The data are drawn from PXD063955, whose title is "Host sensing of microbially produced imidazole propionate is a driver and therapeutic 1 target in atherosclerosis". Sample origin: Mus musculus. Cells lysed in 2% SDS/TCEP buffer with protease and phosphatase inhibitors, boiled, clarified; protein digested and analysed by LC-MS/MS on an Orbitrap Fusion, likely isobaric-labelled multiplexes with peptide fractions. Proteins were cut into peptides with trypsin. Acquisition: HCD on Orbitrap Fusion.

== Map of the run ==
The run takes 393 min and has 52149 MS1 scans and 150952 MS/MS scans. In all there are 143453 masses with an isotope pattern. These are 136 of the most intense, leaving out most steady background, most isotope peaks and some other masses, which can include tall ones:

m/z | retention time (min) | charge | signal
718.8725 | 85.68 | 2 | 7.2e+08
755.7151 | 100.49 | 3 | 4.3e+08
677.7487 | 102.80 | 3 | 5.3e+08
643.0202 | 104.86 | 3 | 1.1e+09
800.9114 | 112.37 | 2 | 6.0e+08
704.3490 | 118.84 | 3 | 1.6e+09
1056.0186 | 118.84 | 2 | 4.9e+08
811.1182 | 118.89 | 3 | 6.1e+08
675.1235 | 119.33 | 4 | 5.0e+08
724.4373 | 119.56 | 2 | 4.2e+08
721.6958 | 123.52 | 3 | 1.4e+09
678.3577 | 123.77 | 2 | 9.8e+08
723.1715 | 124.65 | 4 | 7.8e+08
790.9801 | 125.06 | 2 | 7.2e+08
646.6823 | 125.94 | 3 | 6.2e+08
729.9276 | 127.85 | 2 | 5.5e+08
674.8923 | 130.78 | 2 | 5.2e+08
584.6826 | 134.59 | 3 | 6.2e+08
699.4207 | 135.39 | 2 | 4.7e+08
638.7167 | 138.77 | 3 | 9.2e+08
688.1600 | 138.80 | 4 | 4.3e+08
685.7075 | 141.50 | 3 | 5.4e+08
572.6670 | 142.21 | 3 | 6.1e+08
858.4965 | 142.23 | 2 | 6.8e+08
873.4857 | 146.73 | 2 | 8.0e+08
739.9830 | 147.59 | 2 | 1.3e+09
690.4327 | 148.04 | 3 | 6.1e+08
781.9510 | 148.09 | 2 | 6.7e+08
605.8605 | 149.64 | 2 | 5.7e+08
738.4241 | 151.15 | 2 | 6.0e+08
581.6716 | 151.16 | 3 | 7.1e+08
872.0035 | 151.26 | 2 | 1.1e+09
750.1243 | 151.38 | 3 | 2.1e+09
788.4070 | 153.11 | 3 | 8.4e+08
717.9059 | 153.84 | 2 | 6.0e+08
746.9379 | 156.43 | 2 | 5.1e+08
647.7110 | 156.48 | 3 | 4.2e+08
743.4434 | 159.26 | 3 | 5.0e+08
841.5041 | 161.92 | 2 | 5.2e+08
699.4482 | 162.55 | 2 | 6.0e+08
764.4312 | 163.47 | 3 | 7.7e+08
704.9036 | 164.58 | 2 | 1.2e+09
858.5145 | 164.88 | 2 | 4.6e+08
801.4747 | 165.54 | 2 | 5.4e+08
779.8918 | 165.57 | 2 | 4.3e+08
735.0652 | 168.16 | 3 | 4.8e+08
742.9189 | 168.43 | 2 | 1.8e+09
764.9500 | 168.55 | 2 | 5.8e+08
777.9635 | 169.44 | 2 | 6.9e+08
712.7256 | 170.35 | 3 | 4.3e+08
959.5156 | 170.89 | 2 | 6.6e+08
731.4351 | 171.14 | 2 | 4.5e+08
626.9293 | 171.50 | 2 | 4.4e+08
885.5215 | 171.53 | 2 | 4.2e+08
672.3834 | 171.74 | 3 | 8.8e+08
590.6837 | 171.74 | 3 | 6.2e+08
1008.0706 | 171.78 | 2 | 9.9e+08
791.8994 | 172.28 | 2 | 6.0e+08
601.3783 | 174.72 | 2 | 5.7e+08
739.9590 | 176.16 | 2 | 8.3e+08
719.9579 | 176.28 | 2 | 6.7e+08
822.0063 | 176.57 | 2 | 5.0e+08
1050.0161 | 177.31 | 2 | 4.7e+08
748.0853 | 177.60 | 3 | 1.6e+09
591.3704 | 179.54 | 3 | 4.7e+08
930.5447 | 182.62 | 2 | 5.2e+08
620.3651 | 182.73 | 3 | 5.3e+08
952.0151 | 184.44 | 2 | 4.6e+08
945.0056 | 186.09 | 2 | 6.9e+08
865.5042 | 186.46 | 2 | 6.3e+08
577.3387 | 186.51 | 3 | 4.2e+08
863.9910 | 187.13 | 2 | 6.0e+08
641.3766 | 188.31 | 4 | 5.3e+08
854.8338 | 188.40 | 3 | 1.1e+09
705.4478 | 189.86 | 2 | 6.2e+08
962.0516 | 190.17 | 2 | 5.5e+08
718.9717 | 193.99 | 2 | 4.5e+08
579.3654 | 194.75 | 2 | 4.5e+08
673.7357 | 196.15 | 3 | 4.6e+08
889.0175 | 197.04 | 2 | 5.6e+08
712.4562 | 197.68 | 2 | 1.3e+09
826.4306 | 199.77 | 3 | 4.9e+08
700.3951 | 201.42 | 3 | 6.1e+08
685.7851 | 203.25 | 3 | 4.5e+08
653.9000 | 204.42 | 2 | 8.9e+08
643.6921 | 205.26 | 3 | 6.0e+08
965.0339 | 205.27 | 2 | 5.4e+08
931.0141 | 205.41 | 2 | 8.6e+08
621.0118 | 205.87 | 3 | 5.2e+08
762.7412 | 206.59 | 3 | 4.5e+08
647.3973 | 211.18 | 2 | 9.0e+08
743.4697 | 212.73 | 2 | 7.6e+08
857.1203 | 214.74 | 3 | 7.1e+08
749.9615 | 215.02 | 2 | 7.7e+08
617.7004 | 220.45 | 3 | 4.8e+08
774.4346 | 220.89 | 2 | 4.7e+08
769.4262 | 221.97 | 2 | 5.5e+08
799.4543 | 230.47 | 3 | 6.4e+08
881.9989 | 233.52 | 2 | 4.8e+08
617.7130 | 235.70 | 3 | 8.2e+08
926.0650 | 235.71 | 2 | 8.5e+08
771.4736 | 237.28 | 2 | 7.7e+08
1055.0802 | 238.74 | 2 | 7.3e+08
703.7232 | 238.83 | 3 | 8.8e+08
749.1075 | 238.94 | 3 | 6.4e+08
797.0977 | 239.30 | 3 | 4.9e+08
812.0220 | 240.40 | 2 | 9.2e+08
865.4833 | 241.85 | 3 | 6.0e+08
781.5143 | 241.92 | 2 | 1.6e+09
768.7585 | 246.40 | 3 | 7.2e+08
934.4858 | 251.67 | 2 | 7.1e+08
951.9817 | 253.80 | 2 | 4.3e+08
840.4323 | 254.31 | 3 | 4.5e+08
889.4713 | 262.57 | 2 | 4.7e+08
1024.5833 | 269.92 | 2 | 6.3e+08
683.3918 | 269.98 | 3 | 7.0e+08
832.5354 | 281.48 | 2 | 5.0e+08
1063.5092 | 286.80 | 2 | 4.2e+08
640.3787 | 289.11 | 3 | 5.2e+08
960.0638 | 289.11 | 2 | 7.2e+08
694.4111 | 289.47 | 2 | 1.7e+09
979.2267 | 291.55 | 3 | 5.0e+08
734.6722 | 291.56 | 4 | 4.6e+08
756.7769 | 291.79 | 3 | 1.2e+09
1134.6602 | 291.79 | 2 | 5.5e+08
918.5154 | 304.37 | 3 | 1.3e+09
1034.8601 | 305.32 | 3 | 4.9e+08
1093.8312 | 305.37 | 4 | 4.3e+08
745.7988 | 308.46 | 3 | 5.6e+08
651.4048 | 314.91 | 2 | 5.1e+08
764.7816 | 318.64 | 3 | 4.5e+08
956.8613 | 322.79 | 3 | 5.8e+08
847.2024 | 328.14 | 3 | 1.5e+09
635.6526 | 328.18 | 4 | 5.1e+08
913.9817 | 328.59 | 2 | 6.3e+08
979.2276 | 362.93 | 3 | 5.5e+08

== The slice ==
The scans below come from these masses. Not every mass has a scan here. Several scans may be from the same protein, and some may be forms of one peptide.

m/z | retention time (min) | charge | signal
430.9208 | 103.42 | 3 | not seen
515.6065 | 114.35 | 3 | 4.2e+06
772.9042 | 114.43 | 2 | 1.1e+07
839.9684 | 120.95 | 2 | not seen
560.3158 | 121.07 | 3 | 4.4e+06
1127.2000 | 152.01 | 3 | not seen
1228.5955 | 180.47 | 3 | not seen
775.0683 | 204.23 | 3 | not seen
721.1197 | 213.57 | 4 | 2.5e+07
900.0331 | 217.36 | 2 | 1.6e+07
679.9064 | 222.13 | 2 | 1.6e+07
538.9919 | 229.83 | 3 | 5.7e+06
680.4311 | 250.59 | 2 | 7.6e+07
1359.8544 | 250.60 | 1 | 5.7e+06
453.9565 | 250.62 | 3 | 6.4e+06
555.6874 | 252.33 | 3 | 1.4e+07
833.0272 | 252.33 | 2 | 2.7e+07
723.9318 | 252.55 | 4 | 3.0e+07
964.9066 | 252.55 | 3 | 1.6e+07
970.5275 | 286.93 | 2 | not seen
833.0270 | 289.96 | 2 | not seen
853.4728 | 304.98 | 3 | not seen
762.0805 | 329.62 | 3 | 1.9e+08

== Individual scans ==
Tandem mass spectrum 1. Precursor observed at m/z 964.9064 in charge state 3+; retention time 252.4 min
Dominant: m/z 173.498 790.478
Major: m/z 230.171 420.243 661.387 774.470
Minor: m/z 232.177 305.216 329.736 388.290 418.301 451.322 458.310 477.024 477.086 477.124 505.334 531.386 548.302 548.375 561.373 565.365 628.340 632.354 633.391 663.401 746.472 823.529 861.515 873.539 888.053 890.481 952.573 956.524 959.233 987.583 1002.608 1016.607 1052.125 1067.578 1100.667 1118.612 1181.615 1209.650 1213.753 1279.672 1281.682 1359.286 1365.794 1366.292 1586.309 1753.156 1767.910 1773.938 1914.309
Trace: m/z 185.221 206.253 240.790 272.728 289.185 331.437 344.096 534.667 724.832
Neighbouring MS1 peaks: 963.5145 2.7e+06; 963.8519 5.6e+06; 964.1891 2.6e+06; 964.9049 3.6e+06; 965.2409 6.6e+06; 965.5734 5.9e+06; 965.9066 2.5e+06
Hits:
1. [+304.2071]-DQLIVNLLK[+304.2071]EEQAPQNK[+304.2071]	99%
Source protein: L-lactate dehydrogenase A chain (Ldha, P06151)
Annotated peaks: 305.216 = whole tag, 420.243 = b1, 451.322 = y1, 548.302 = b2, 565.365 = y2, 633.391 = a3, 661.387 = b3, 746.472 = a4, 774.470 = b4, 790.478 = y4, 823.529 = b9^2, 861.515 = y5, 873.539 = b5, 888.053 = b10^2, 952.573 = b11^2, 959.233 = precursor-17^3, 987.583 = b6, 1016.607 = b12^2, 1052.125 = b13^2, 1100.667 = b7, 1118.612 = y7, 1213.753 = b8

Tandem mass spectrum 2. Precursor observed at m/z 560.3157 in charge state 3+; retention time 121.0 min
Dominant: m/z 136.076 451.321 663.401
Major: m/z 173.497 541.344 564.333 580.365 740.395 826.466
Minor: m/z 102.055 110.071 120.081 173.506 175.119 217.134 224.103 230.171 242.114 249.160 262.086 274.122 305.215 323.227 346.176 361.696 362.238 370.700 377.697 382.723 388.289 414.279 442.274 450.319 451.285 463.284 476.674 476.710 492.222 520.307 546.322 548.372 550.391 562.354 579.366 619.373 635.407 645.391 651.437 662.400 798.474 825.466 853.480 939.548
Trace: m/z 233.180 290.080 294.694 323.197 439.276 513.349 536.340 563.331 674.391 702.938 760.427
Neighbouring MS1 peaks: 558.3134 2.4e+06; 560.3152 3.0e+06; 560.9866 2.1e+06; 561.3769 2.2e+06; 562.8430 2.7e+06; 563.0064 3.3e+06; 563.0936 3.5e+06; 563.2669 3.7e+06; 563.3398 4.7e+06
Hits:
1. [+304.2071]-GTTVYLC[+57.0215]EK[+304.2071]	99%
Source protein: Exosome complex exonuclease RRP44 (Dis3, Q9CSH3)
Annotated peaks: 102.055 = E immonium, 136.076 = Y immonium, 262.086 = C[+57.0215]E-28 internal, 274.122 = LC[+57.0215] internal, 290.080 = C[+57.0215]E internal, 305.215 = whole tag, 361.696 = y3-18^2, 362.238 = b1, 370.700 = y3^2, 451.321 = y1, 463.284 = b2, 536.340 = a3, 546.322 = b3-18, 562.354 = y2-18, 564.333 = b3, 580.365 = y2, 635.407 = a4, 645.391 = b4-18, 663.401 = b4, 740.395 = y3, 798.474 = a5, 826.466 = b5, 853.480 = y4, 939.548 = b6

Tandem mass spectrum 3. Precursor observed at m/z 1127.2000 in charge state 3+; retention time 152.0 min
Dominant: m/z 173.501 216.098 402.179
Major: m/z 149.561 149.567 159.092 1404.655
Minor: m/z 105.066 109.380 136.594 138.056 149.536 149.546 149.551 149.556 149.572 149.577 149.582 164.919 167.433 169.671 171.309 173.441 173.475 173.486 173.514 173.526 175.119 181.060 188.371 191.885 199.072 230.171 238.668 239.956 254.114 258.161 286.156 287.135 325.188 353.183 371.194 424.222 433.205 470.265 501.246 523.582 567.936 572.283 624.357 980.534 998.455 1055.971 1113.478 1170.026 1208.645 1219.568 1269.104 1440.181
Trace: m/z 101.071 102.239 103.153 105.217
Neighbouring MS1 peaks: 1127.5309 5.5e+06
Hits:
1. SQWVAPSSVVLDDEGQNEDDVEK[+304.2071]DEER	99%
Source protein: Exosome complex exonuclease RRP44 (Dis3, Q9CSH3)
Annotated peaks: 101.071 = Q immonium, 159.092 = W immonium, 175.119 = y1, 199.072 = b2-17, 216.098 = b2, 258.161 = WV-28 internal, 286.156 = WV internal, 287.135 = y2-17, 371.194 = PSSV internal, 402.179 = b3, 433.205 = y3, 470.265 = PSSVV internal, 501.246 = b4, 572.283 = b5, 980.534 = y5, 998.455 = y14^2, 1055.971 = y15^2, 1113.478 = y16^2, 1170.026 = y17^2, 1208.645 = y7, 1219.568 = y18^2, 1269.104 = y19^2, 1404.655 = y22^2, 1440.181 = y23^2

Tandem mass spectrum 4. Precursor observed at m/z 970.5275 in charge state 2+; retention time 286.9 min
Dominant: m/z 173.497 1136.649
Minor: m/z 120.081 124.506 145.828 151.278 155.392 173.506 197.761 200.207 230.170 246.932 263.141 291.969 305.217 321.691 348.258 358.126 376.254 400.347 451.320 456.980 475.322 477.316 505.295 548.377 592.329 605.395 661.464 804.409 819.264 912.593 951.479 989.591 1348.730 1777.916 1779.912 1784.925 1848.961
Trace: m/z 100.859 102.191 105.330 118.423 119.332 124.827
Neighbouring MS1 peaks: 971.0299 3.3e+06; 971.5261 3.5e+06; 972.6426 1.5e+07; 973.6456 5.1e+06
Hits:
1. [+304.2071]-AESPDFPYLNTLLR	90%
Source protein: Exosome complex exonuclease RRP44 (Dis3, Q9CSH3)
Annotated peaks: 120.081 = F immonium, 305.217 = whole tag, 348.258 = a1, 376.254 = b1, 505.295 = b2, 592.329 = b3, 804.409 = b5, 951.479 = b6, 989.591 = y8, 1136.649 = y9, 1348.730 = y11

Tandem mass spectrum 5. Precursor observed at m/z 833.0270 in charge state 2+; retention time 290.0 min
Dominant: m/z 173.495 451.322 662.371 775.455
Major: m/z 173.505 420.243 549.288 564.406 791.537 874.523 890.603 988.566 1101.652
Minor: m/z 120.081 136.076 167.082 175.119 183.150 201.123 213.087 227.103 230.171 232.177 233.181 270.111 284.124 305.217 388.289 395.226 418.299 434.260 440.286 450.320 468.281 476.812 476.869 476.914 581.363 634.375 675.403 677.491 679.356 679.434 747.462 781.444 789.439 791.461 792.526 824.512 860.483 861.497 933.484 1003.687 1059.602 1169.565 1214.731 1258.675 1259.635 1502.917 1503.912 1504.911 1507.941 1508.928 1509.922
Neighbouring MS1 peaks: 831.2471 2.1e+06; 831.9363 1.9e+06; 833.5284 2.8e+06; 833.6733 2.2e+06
Hits:
1. [+304.2071]-DQ[+0.9840]LIVNLLK[+304.2071]	99%
Source protein: L-lactate dehydrogenase A chain (Ldha, P06151)
Annotated peaks: 305.217 = whole tag, 420.243 = b1, 440.286 = LIVN internal, 451.322 = y1, 549.288 = b2, 564.406 = y2, 634.375 = a3, 662.371 = b3, 677.491 = y3, 747.462 = a4, 775.455 = b4, 791.537 = y4, 824.512 = precursor-17^2, 874.523 = b5, 890.603 = y5, 988.566 = b6, 1003.687 = y6, 1101.652 = b7, 1214.731 = b8

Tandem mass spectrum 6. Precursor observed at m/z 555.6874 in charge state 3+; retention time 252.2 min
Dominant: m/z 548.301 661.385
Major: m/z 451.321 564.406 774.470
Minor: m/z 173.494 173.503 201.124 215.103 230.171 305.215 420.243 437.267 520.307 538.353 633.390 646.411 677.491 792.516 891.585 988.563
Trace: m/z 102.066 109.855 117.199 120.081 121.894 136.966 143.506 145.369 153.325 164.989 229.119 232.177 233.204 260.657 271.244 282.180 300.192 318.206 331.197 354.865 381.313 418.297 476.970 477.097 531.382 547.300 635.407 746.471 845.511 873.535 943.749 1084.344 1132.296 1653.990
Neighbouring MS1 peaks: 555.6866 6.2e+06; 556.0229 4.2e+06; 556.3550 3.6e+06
Hits:
1. [+304.2071]-DQLIVDLLK[+304.2071]	99%
Source protein: L-lactate dehydrogenase A chain (Ldha, P06151) (or a close relative)
Annotated peaks: 201.124 = DL-28 internal, 215.103 = VD internal, 229.119 = DL internal, 305.215 = whole tag, 420.243 = b1, 451.321 = y1, 520.307 = a2, 548.301 = b2, 564.406 = y2, 633.390 = a3, 661.385 = b3, 677.491 = y3, 746.471 = a4, 774.470 = b4, 792.516 = y4, 873.535 = b5, 891.585 = y5, 988.563 = b6

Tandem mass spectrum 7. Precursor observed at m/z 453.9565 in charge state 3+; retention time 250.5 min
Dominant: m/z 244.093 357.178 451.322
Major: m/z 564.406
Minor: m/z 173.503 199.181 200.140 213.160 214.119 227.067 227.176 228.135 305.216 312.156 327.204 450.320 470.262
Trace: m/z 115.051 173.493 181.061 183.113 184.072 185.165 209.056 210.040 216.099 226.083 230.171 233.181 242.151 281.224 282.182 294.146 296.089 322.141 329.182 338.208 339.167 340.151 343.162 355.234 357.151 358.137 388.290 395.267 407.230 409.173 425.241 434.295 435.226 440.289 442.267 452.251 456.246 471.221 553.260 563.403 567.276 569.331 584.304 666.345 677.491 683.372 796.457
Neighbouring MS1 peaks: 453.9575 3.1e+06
Against scan 5, this peptide measures about 305.19 Da lighter. Shared peaks include that scan's y1, y2 and y3. Shifted by that mass: scan 5's b2 to 244.093, b3 to 357.178, b4 to 470.262, b5 to 569.331, b6 to 683.372.
Hits:
1. DQLIVNLLK[+304.2071]	99%
Source protein: L-lactate dehydrogenase A chain (Ldha, P06151)
Annotated peaks: 185.165 = IV-28 internal, 199.181 = LI-28 internal, 200.140 = NL-28 internal, 213.160 = IV internal, 214.119 = VN internal, 216.099 = a2, 226.083 = b2-18, 227.067 = b2-17, 227.176 = LI internal, 228.135 = NL internal, 242.151 = QL internal, 244.093 = b2, 305.216 = whole tag, 327.204 = IVN internal, 329.182 = a3, 339.167 = b3-18, 340.151 = b3-17, 355.234 = QLI internal, 357.178 = b3, 434.295 = y1-17, 440.289 = LIVN internal, 442.267 = a4, 451.322 = y1, 452.251 = b4-18, 470.262 = b4, 564.406 = y2, 569.331 = b5, 666.345 = b6-17, 677.491 = y3, 683.372 = b6, 796.457 = b7

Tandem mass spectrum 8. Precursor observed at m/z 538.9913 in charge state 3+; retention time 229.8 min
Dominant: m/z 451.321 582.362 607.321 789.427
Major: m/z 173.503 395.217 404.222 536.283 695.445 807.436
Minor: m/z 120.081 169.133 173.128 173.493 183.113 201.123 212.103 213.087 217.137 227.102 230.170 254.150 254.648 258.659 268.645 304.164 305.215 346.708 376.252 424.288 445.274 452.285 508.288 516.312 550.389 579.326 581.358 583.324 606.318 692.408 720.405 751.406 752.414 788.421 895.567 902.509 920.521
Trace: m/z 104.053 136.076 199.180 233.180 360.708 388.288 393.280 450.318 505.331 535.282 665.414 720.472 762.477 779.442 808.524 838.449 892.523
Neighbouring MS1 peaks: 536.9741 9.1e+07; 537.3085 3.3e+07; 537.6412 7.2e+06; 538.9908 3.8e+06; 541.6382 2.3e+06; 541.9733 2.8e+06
Hits:
1. [+304.2071]-AC[+57.0215]AISILMK[+304.2071]	99%
Source protein: L-lactate dehydrogenase A chain (Ldha, P06151)
Annotated peaks: 104.053 = M immonium, 173.128 = IS-28 internal, 183.113 = IS-18 internal, 201.123 = IS internal, 305.215 = whole tag, 376.252 = b1, 451.321 = y1, 508.288 = a2, 536.283 = b2, 579.326 = a3, 582.362 = y2, 607.321 = b3, 692.408 = a4, 695.445 = y3, 720.405 = b4, 779.442 = a5, 789.427 = b5-18, 807.436 = b5, 808.524 = y4, 892.523 = a6, 895.567 = y5, 902.509 = b6-18, 920.521 = b6

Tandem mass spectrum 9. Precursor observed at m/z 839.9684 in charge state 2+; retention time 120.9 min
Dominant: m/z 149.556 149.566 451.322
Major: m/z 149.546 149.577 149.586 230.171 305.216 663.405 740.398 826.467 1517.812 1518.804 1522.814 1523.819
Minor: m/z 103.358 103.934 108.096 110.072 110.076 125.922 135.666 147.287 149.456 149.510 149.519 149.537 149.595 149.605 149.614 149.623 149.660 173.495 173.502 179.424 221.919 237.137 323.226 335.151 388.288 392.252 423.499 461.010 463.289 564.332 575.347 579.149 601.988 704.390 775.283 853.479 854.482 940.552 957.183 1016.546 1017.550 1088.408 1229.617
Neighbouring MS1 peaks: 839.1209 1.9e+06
The same neutral mass as scan 2, in a different charge state and at about the same time. Shared peaks include scan 2's b2, b3, b4, b5, y1, y3 and y4.
Hits:
1. [+304.2071]-GTTVYLC[+57.0215]EK[+304.2071]	99%
Source protein: Exosome complex exonuclease RRP44 (Dis3, Q9CSH3)
Annotated peaks: 305.216 = whole tag, 451.322 = y1, 463.289 = b2, 564.332 = b3, 663.405 = b4, 740.398 = y3, 826.467 = b5, 853.479 = y4, 1016.546 = y5, 1017.550 = y5 isotope

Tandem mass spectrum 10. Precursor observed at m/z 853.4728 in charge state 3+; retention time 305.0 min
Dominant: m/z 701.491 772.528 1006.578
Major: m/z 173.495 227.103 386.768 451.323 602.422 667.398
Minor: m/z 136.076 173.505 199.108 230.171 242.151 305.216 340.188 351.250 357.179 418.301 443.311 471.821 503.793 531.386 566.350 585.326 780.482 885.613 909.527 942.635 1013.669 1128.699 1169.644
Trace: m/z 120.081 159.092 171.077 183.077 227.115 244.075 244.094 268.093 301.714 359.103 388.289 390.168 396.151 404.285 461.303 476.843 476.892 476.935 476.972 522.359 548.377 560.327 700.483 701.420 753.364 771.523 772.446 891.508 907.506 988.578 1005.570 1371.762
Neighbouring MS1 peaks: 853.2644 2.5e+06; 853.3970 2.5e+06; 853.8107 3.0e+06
Hits:
1. [+304.2071]-LLAVAIGADC[+57.0215]TYPELTDK[+304.2071]	99%
Source protein: Exosome complex exonuclease RRP44 (Dis3, Q9CSH3)
Annotated peaks: 136.076 = Y immonium, 199.108 = PE-28 internal, 227.103 = PE internal, 242.151 = AVA internal, 244.094 = GAD internal, 305.216 = whole tag, 340.188 = PEL internal, 357.179 = IGAD internal, 390.168 = YPE internal, 418.301 = b1, 451.323 = y1, 503.793 = y6^2, 531.386 = b2, 566.350 = y2, 585.326 = y7^2, 602.422 = b3, 667.398 = y3, 701.491 = b4, 772.528 = b5, 780.482 = y4, 885.613 = b6, 891.508 = y5-18, 909.527 = y5, 942.635 = b7, 1006.578 = y6, 1013.669 = b8, 1128.699 = b9, 1169.644 = y7, 1371.762 = b11-18

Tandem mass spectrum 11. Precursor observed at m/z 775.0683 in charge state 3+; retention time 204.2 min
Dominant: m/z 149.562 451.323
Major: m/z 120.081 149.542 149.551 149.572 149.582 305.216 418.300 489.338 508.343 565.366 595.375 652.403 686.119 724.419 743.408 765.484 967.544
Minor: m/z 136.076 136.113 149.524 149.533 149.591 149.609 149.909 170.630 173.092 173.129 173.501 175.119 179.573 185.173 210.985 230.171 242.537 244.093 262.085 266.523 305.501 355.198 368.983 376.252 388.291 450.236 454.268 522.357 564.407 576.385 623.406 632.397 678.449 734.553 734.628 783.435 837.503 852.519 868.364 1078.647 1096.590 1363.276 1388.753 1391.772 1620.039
Hits:
1. [+304.2071]-LAYLSDEM[+15.9949]NEIESGK[+304.2071]	99%
Source protein: Exosome complex exonuclease RRP44 (Dis3, Q9CSH3)
Annotated peaks: 136.076 = Y immonium, 305.216 = whole tag, 418.300 = b1, 451.323 = y1, 489.338 = b2, 508.343 = y2, 595.375 = y3, 652.403 = b3, 724.419 = y4, 765.484 = b4, 837.503 = y5, 852.519 = b5, 967.544 = b6, 1096.590 = b7

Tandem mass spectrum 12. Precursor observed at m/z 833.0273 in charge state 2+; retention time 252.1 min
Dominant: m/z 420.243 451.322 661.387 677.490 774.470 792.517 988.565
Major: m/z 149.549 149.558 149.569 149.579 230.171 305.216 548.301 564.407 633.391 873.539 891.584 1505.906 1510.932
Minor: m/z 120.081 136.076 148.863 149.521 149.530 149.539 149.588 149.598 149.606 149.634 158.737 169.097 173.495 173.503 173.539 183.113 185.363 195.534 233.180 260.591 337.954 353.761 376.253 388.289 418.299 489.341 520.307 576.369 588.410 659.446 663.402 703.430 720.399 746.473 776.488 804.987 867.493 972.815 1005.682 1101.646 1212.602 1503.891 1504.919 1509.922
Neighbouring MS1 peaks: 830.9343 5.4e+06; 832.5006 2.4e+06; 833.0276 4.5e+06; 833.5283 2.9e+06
Same neutral mass as scan 6, at another charge and at about the same time. The peaks in common include scan 6's b4, b5, b6, y1, y2, y3, y4 and y5.
Hits:
1. [+304.2071]-DQLIVDLLK[+304.2071]	99%
Source protein: L-lactate dehydrogenase A chain (Ldha, P06151) (or a close relative)
Annotated peaks: 305.216 = whole tag, 420.243 = b1, 451.322 = y1, 520.307 = a2, 548.301 = b2, 564.407 = y2, 633.391 = a3, 661.387 = b3, 677.490 = y3, 746.473 = a4, 774.470 = b4, 792.517 = y4, 873.539 = b5, 891.584 = y5, 988.565 = b6, 1101.646 = b7

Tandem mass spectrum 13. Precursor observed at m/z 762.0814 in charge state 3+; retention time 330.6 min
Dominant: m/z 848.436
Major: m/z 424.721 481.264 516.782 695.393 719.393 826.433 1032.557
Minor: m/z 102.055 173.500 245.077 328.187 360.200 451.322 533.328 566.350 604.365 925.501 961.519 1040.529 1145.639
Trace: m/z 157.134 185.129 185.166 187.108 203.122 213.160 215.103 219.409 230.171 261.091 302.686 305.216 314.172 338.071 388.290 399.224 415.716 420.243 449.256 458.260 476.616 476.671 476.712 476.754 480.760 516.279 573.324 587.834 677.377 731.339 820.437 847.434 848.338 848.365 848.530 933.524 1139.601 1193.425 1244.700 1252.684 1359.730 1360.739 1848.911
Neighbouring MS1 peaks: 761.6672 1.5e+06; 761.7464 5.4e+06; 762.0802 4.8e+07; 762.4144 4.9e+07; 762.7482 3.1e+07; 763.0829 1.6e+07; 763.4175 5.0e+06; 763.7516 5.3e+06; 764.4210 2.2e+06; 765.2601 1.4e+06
Hits:
1. [+304.2071]-DLADELALVDVMEDK[+304.2071]	99%
Source protein: L-lactate dehydrogenase A chain (Ldha, P06151)
Annotated peaks: 102.055 = E immonium, 157.134 = LA-28 internal, 185.129 = LA internal, 185.166 = LV-28 internal, 187.108 = VD-28 internal, 213.160 = LV internal, 215.103 = VD internal, 245.077 = DE internal, 261.091 = ME internal, 305.216 = whole tag, 314.172 = ELA internal, 328.187 = LVD internal, 399.224 = ALVD internal, 420.243 = b1, 451.322 = y1, 533.328 = b2, 566.350 = y2, 604.365 = b3, 677.377 = y3-18, 695.393 = y3, 719.393 = b4, 820.437 = a5, 826.433 = y4, 848.436 = b5, 925.501 = y5, 933.524 = a6, 961.519 = b6, 1032.557 = b7, 1040.529 = y6, 1139.601 = y7, 1145.639 = b8, 1244.700 = b9, 1252.684 = y8, 1359.730 = b10, 1360.739 = b10 isotope

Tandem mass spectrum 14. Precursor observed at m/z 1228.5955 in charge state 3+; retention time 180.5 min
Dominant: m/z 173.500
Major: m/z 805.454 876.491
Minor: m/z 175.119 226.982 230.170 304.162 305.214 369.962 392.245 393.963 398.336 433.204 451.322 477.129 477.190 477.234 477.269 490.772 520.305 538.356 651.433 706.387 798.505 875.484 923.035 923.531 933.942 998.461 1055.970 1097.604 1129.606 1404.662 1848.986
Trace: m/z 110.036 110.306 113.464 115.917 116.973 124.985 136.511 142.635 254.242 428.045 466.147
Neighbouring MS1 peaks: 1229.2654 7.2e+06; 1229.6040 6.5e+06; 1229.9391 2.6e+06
Compared with scan 3, the neutral mass is about 304.19 Da heavier. Recurring here: scan 3's y1, y3, y14^2, y15^2 and y22^2.
Hits:
1. [+304.2071]-SQWVAPSSVVLDDEGQNEDDVEK[+304.2071]DEER	90%
Source protein: Exosome complex exonuclease RRP44 (Dis3, Q9CSH3)
Annotated peaks: 175.119 = y1, 304.162 = y2, 305.214 = whole tag, 392.245 = b1, 433.204 = y3, 490.772 = y5^2, 520.305 = b2, 706.387 = b3, 805.454 = b4, 876.491 = b5, 933.942 = y13^2, 998.461 = y14^2, 1055.970 = y15^2, 1129.606 = b8-18, 1404.662 = y22^2

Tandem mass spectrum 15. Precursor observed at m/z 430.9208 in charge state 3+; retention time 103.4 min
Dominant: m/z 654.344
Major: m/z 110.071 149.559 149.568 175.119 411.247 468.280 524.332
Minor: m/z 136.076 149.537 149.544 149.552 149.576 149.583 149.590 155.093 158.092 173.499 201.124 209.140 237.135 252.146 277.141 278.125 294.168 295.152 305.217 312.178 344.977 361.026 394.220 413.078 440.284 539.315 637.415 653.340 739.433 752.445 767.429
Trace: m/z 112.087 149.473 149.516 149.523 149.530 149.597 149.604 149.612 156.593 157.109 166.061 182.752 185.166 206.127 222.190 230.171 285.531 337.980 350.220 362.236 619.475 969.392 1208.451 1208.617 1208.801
Hits:
1. [+304.2071]-YADIIVHR	99%
Source protein: Exosome complex exonuclease RRP44 (Dis3, Q9CSH3)
Annotated peaks: 110.071 = H immonium, 112.087 = R-17 immonium, 136.076 = Y immonium, 156.593 = y2^2, 157.109 = y1-18, 158.092 = y1-17, 175.119 = y1, 206.127 = y3^2, 209.140 = VH-28 internal, 237.135 = VH internal, 294.168 = y2-18, 295.152 = y2-17, 305.217 = whole tag, 312.178 = y2, 350.220 = IVH internal, 394.220 = y3-17, 411.247 = y3, 440.284 = a1, 468.280 = b1, 524.332 = y4, 539.315 = b2, 637.415 = y5, 654.344 = b3, 739.433 = a4, 752.445 = y6, 767.429 = b4

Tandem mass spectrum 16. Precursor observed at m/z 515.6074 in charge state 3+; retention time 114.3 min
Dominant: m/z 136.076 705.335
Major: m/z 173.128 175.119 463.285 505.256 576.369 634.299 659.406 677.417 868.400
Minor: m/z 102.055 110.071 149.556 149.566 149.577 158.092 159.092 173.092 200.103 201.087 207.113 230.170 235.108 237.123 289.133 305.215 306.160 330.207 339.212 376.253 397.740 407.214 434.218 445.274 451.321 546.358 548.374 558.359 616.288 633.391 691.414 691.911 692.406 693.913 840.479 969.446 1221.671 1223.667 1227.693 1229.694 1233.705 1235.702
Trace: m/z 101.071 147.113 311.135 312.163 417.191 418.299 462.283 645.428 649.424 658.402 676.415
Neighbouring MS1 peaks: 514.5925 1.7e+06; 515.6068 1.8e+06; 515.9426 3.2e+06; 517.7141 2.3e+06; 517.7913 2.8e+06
Hits:
1. [+304.2071]-ASLTYAEAQMR	99%
Source protein: Exosome complex exonuclease RRP44 (Dis3, Q9CSH3)
Annotated peaks: 101.071 = Q immonium, 102.055 = E immonium, 136.076 = Y immonium, 158.092 = y1-17, 173.092 = AE-28 internal, 175.119 = y1, 200.103 = AQ internal, 201.087 = AE internal, 207.113 = YA-28 internal, 235.108 = YA internal, 289.133 = y2-17, 305.215 = whole tag, 306.160 = y2, 376.253 = b1, 417.191 = y3-17, 434.218 = y3, 445.274 = b2-18, 463.285 = b2, 505.256 = y4, 548.374 = a3, 558.359 = b3-18, 576.369 = b3, 616.288 = y5-18, 634.299 = y5, 649.424 = a4, 659.406 = b4-18, 677.417 = b4, 705.335 = y6, 840.479 = b5, 868.400 = y7, 969.446 = y8

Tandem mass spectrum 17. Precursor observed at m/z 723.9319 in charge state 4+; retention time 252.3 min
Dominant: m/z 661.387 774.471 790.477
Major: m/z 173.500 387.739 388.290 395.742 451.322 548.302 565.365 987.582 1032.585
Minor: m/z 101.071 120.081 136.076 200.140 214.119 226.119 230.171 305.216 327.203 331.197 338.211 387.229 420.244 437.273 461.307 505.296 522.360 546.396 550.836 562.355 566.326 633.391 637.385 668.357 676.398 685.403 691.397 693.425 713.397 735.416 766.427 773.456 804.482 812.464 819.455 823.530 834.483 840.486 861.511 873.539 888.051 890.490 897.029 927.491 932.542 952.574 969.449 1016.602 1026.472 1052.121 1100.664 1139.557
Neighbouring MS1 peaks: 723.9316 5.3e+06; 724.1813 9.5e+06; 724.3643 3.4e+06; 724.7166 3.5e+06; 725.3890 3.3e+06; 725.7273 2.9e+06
The same neutral mass as scan 1, at another charge and at about the same time. Shared peaks include that scan's b10^2, b11^2, b12^2, b13^2, y1, y2, y4 and y5.
Hits:
1. [+304.2071]-DQLIVNLLK[+304.2071]EEQAPQNK[+304.2071]	99%
Source protein: L-lactate dehydrogenase A chain (Ldha, P06151)
Annotated peaks: 101.071 = Q immonium, 214.119 = VN internal, 226.119 = PQ internal, 305.216 = whole tag, 327.203 = IVN internal, 387.229 = y4-17^2, 395.742 = y4^2, 420.244 = b1, 451.322 = y1, 546.396 = LK[+304.2071] internal, 548.302 = b2, 562.355 = K[+304.2071]E internal, 565.365 = y2, 633.391 = a3, 661.387 = b3, 676.398 = y3-17, 691.397 = K[+304.2071]EE internal, 693.425 = y3, 773.456 = y4-17, 774.471 = b4, 790.477 = y4, 804.482 = LK[+304.2071]EE internal, 819.455 = K[+304.2071]EEQ internal, 823.530 = b9^2, 840.486 = y9^2, 861.511 = y5, 873.539 = b5, 888.051 = b10^2, 897.029 = y10^2, 952.574 = b11^2, 987.582 = b6, 1016.602 = b12^2, 1052.121 = b13^2, 1100.664 = b7
Probable second peptide in the scan: [+304.2071]-AEYEGDGIPTVFVSVAGR [z=3] - 505.296 = b2, 668.357 = b3, 735.416 = y7, 834.483 = y8, 969.449 = b6, 1026.472 = b7, 1032.585 = y10, 1139.557 = b8

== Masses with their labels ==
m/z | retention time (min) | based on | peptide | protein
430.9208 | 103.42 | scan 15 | [+304.2071]-YADIIVHR | Dis3
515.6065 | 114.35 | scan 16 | [+304.2071]-ASLTYAEAQMR | Dis3
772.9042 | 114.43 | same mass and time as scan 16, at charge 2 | [+304.2071]-ASLTYAEAQMR | Dis3
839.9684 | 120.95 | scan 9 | [+304.2071]-GTTVYLC[+57.0215]EK[+304.2071] | Dis3
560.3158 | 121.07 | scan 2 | [+304.2071]-GTTVYLC[+57.0215]EK[+304.2071] | Dis3
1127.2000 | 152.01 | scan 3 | SQWVAPSSVVLDDEGQNEDDVEK[+304.2071]DEER | Dis3
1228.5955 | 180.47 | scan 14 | [+304.2071]-SQWVAPSSVVLDDEGQNEDDVEK[+304.2071]DEER | Dis3
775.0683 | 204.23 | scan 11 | [+304.2071]-LAYLSDEM[+15.9949]NEIESGK[+304.2071] | Dis3
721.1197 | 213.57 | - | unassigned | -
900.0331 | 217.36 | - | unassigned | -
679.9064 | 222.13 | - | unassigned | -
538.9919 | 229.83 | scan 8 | [+304.2071]-AC[+57.0215]AISILMK[+304.2071] | Ldha
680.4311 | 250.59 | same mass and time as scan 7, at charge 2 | DQLIVNLLK[+304.2071] | Ldha
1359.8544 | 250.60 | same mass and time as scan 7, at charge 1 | DQLIVNLLK[+304.2071] | Ldha
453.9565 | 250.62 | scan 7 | DQLIVNLLK[+304.2071] | Ldha
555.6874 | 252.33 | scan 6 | [+304.2071]-DQLIVDLLK[+304.2071] | Ldha (or a close relative)
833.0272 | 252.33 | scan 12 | [+304.2071]-DQLIVDLLK[+304.2071] | Ldha (or a close relative)
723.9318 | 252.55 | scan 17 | [+304.2071]-DQLIVNLLK[+304.2071]EEQAPQNK[+304.2071] | Ldha
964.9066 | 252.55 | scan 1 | [+304.2071]-DQLIVNLLK[+304.2071]EEQAPQNK[+304.2071] | Ldha
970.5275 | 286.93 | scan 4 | [+304.2071]-AESPDFPYLNTLLR | Dis3
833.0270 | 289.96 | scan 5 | [+304.2071]-DQ[+0.9840]LIVNLLK[+304.2071] | Ldha
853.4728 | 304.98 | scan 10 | [+304.2071]-LLAVAIGADC[+57.0215]TYPELTDK[+304.2071] | Dis3
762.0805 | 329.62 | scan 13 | [+304.2071]-DLADELALVDVMEDK[+304.2071] | Ldha

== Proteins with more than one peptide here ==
- Scans 1, 5, 6, 7, 8, 12, 13 and 17: 5 peptides of L-lactate dehydrogenase A chain (Ldha, P06151). These scans cover residues 6-22 and 34-57 of its 332 residues. 1 of the peptides could also come from a close relative.
- Scans 2, 3, 4, 9, 10, 11, 14, 15 and 16: 7 peptides of Exosome complex exonuclease RRP44 (Dis3, Q9CSH3). These scans cover residues 211-225, 300-326, 527-535, 586-596, 728-741 and 782-807 of its 958 residues.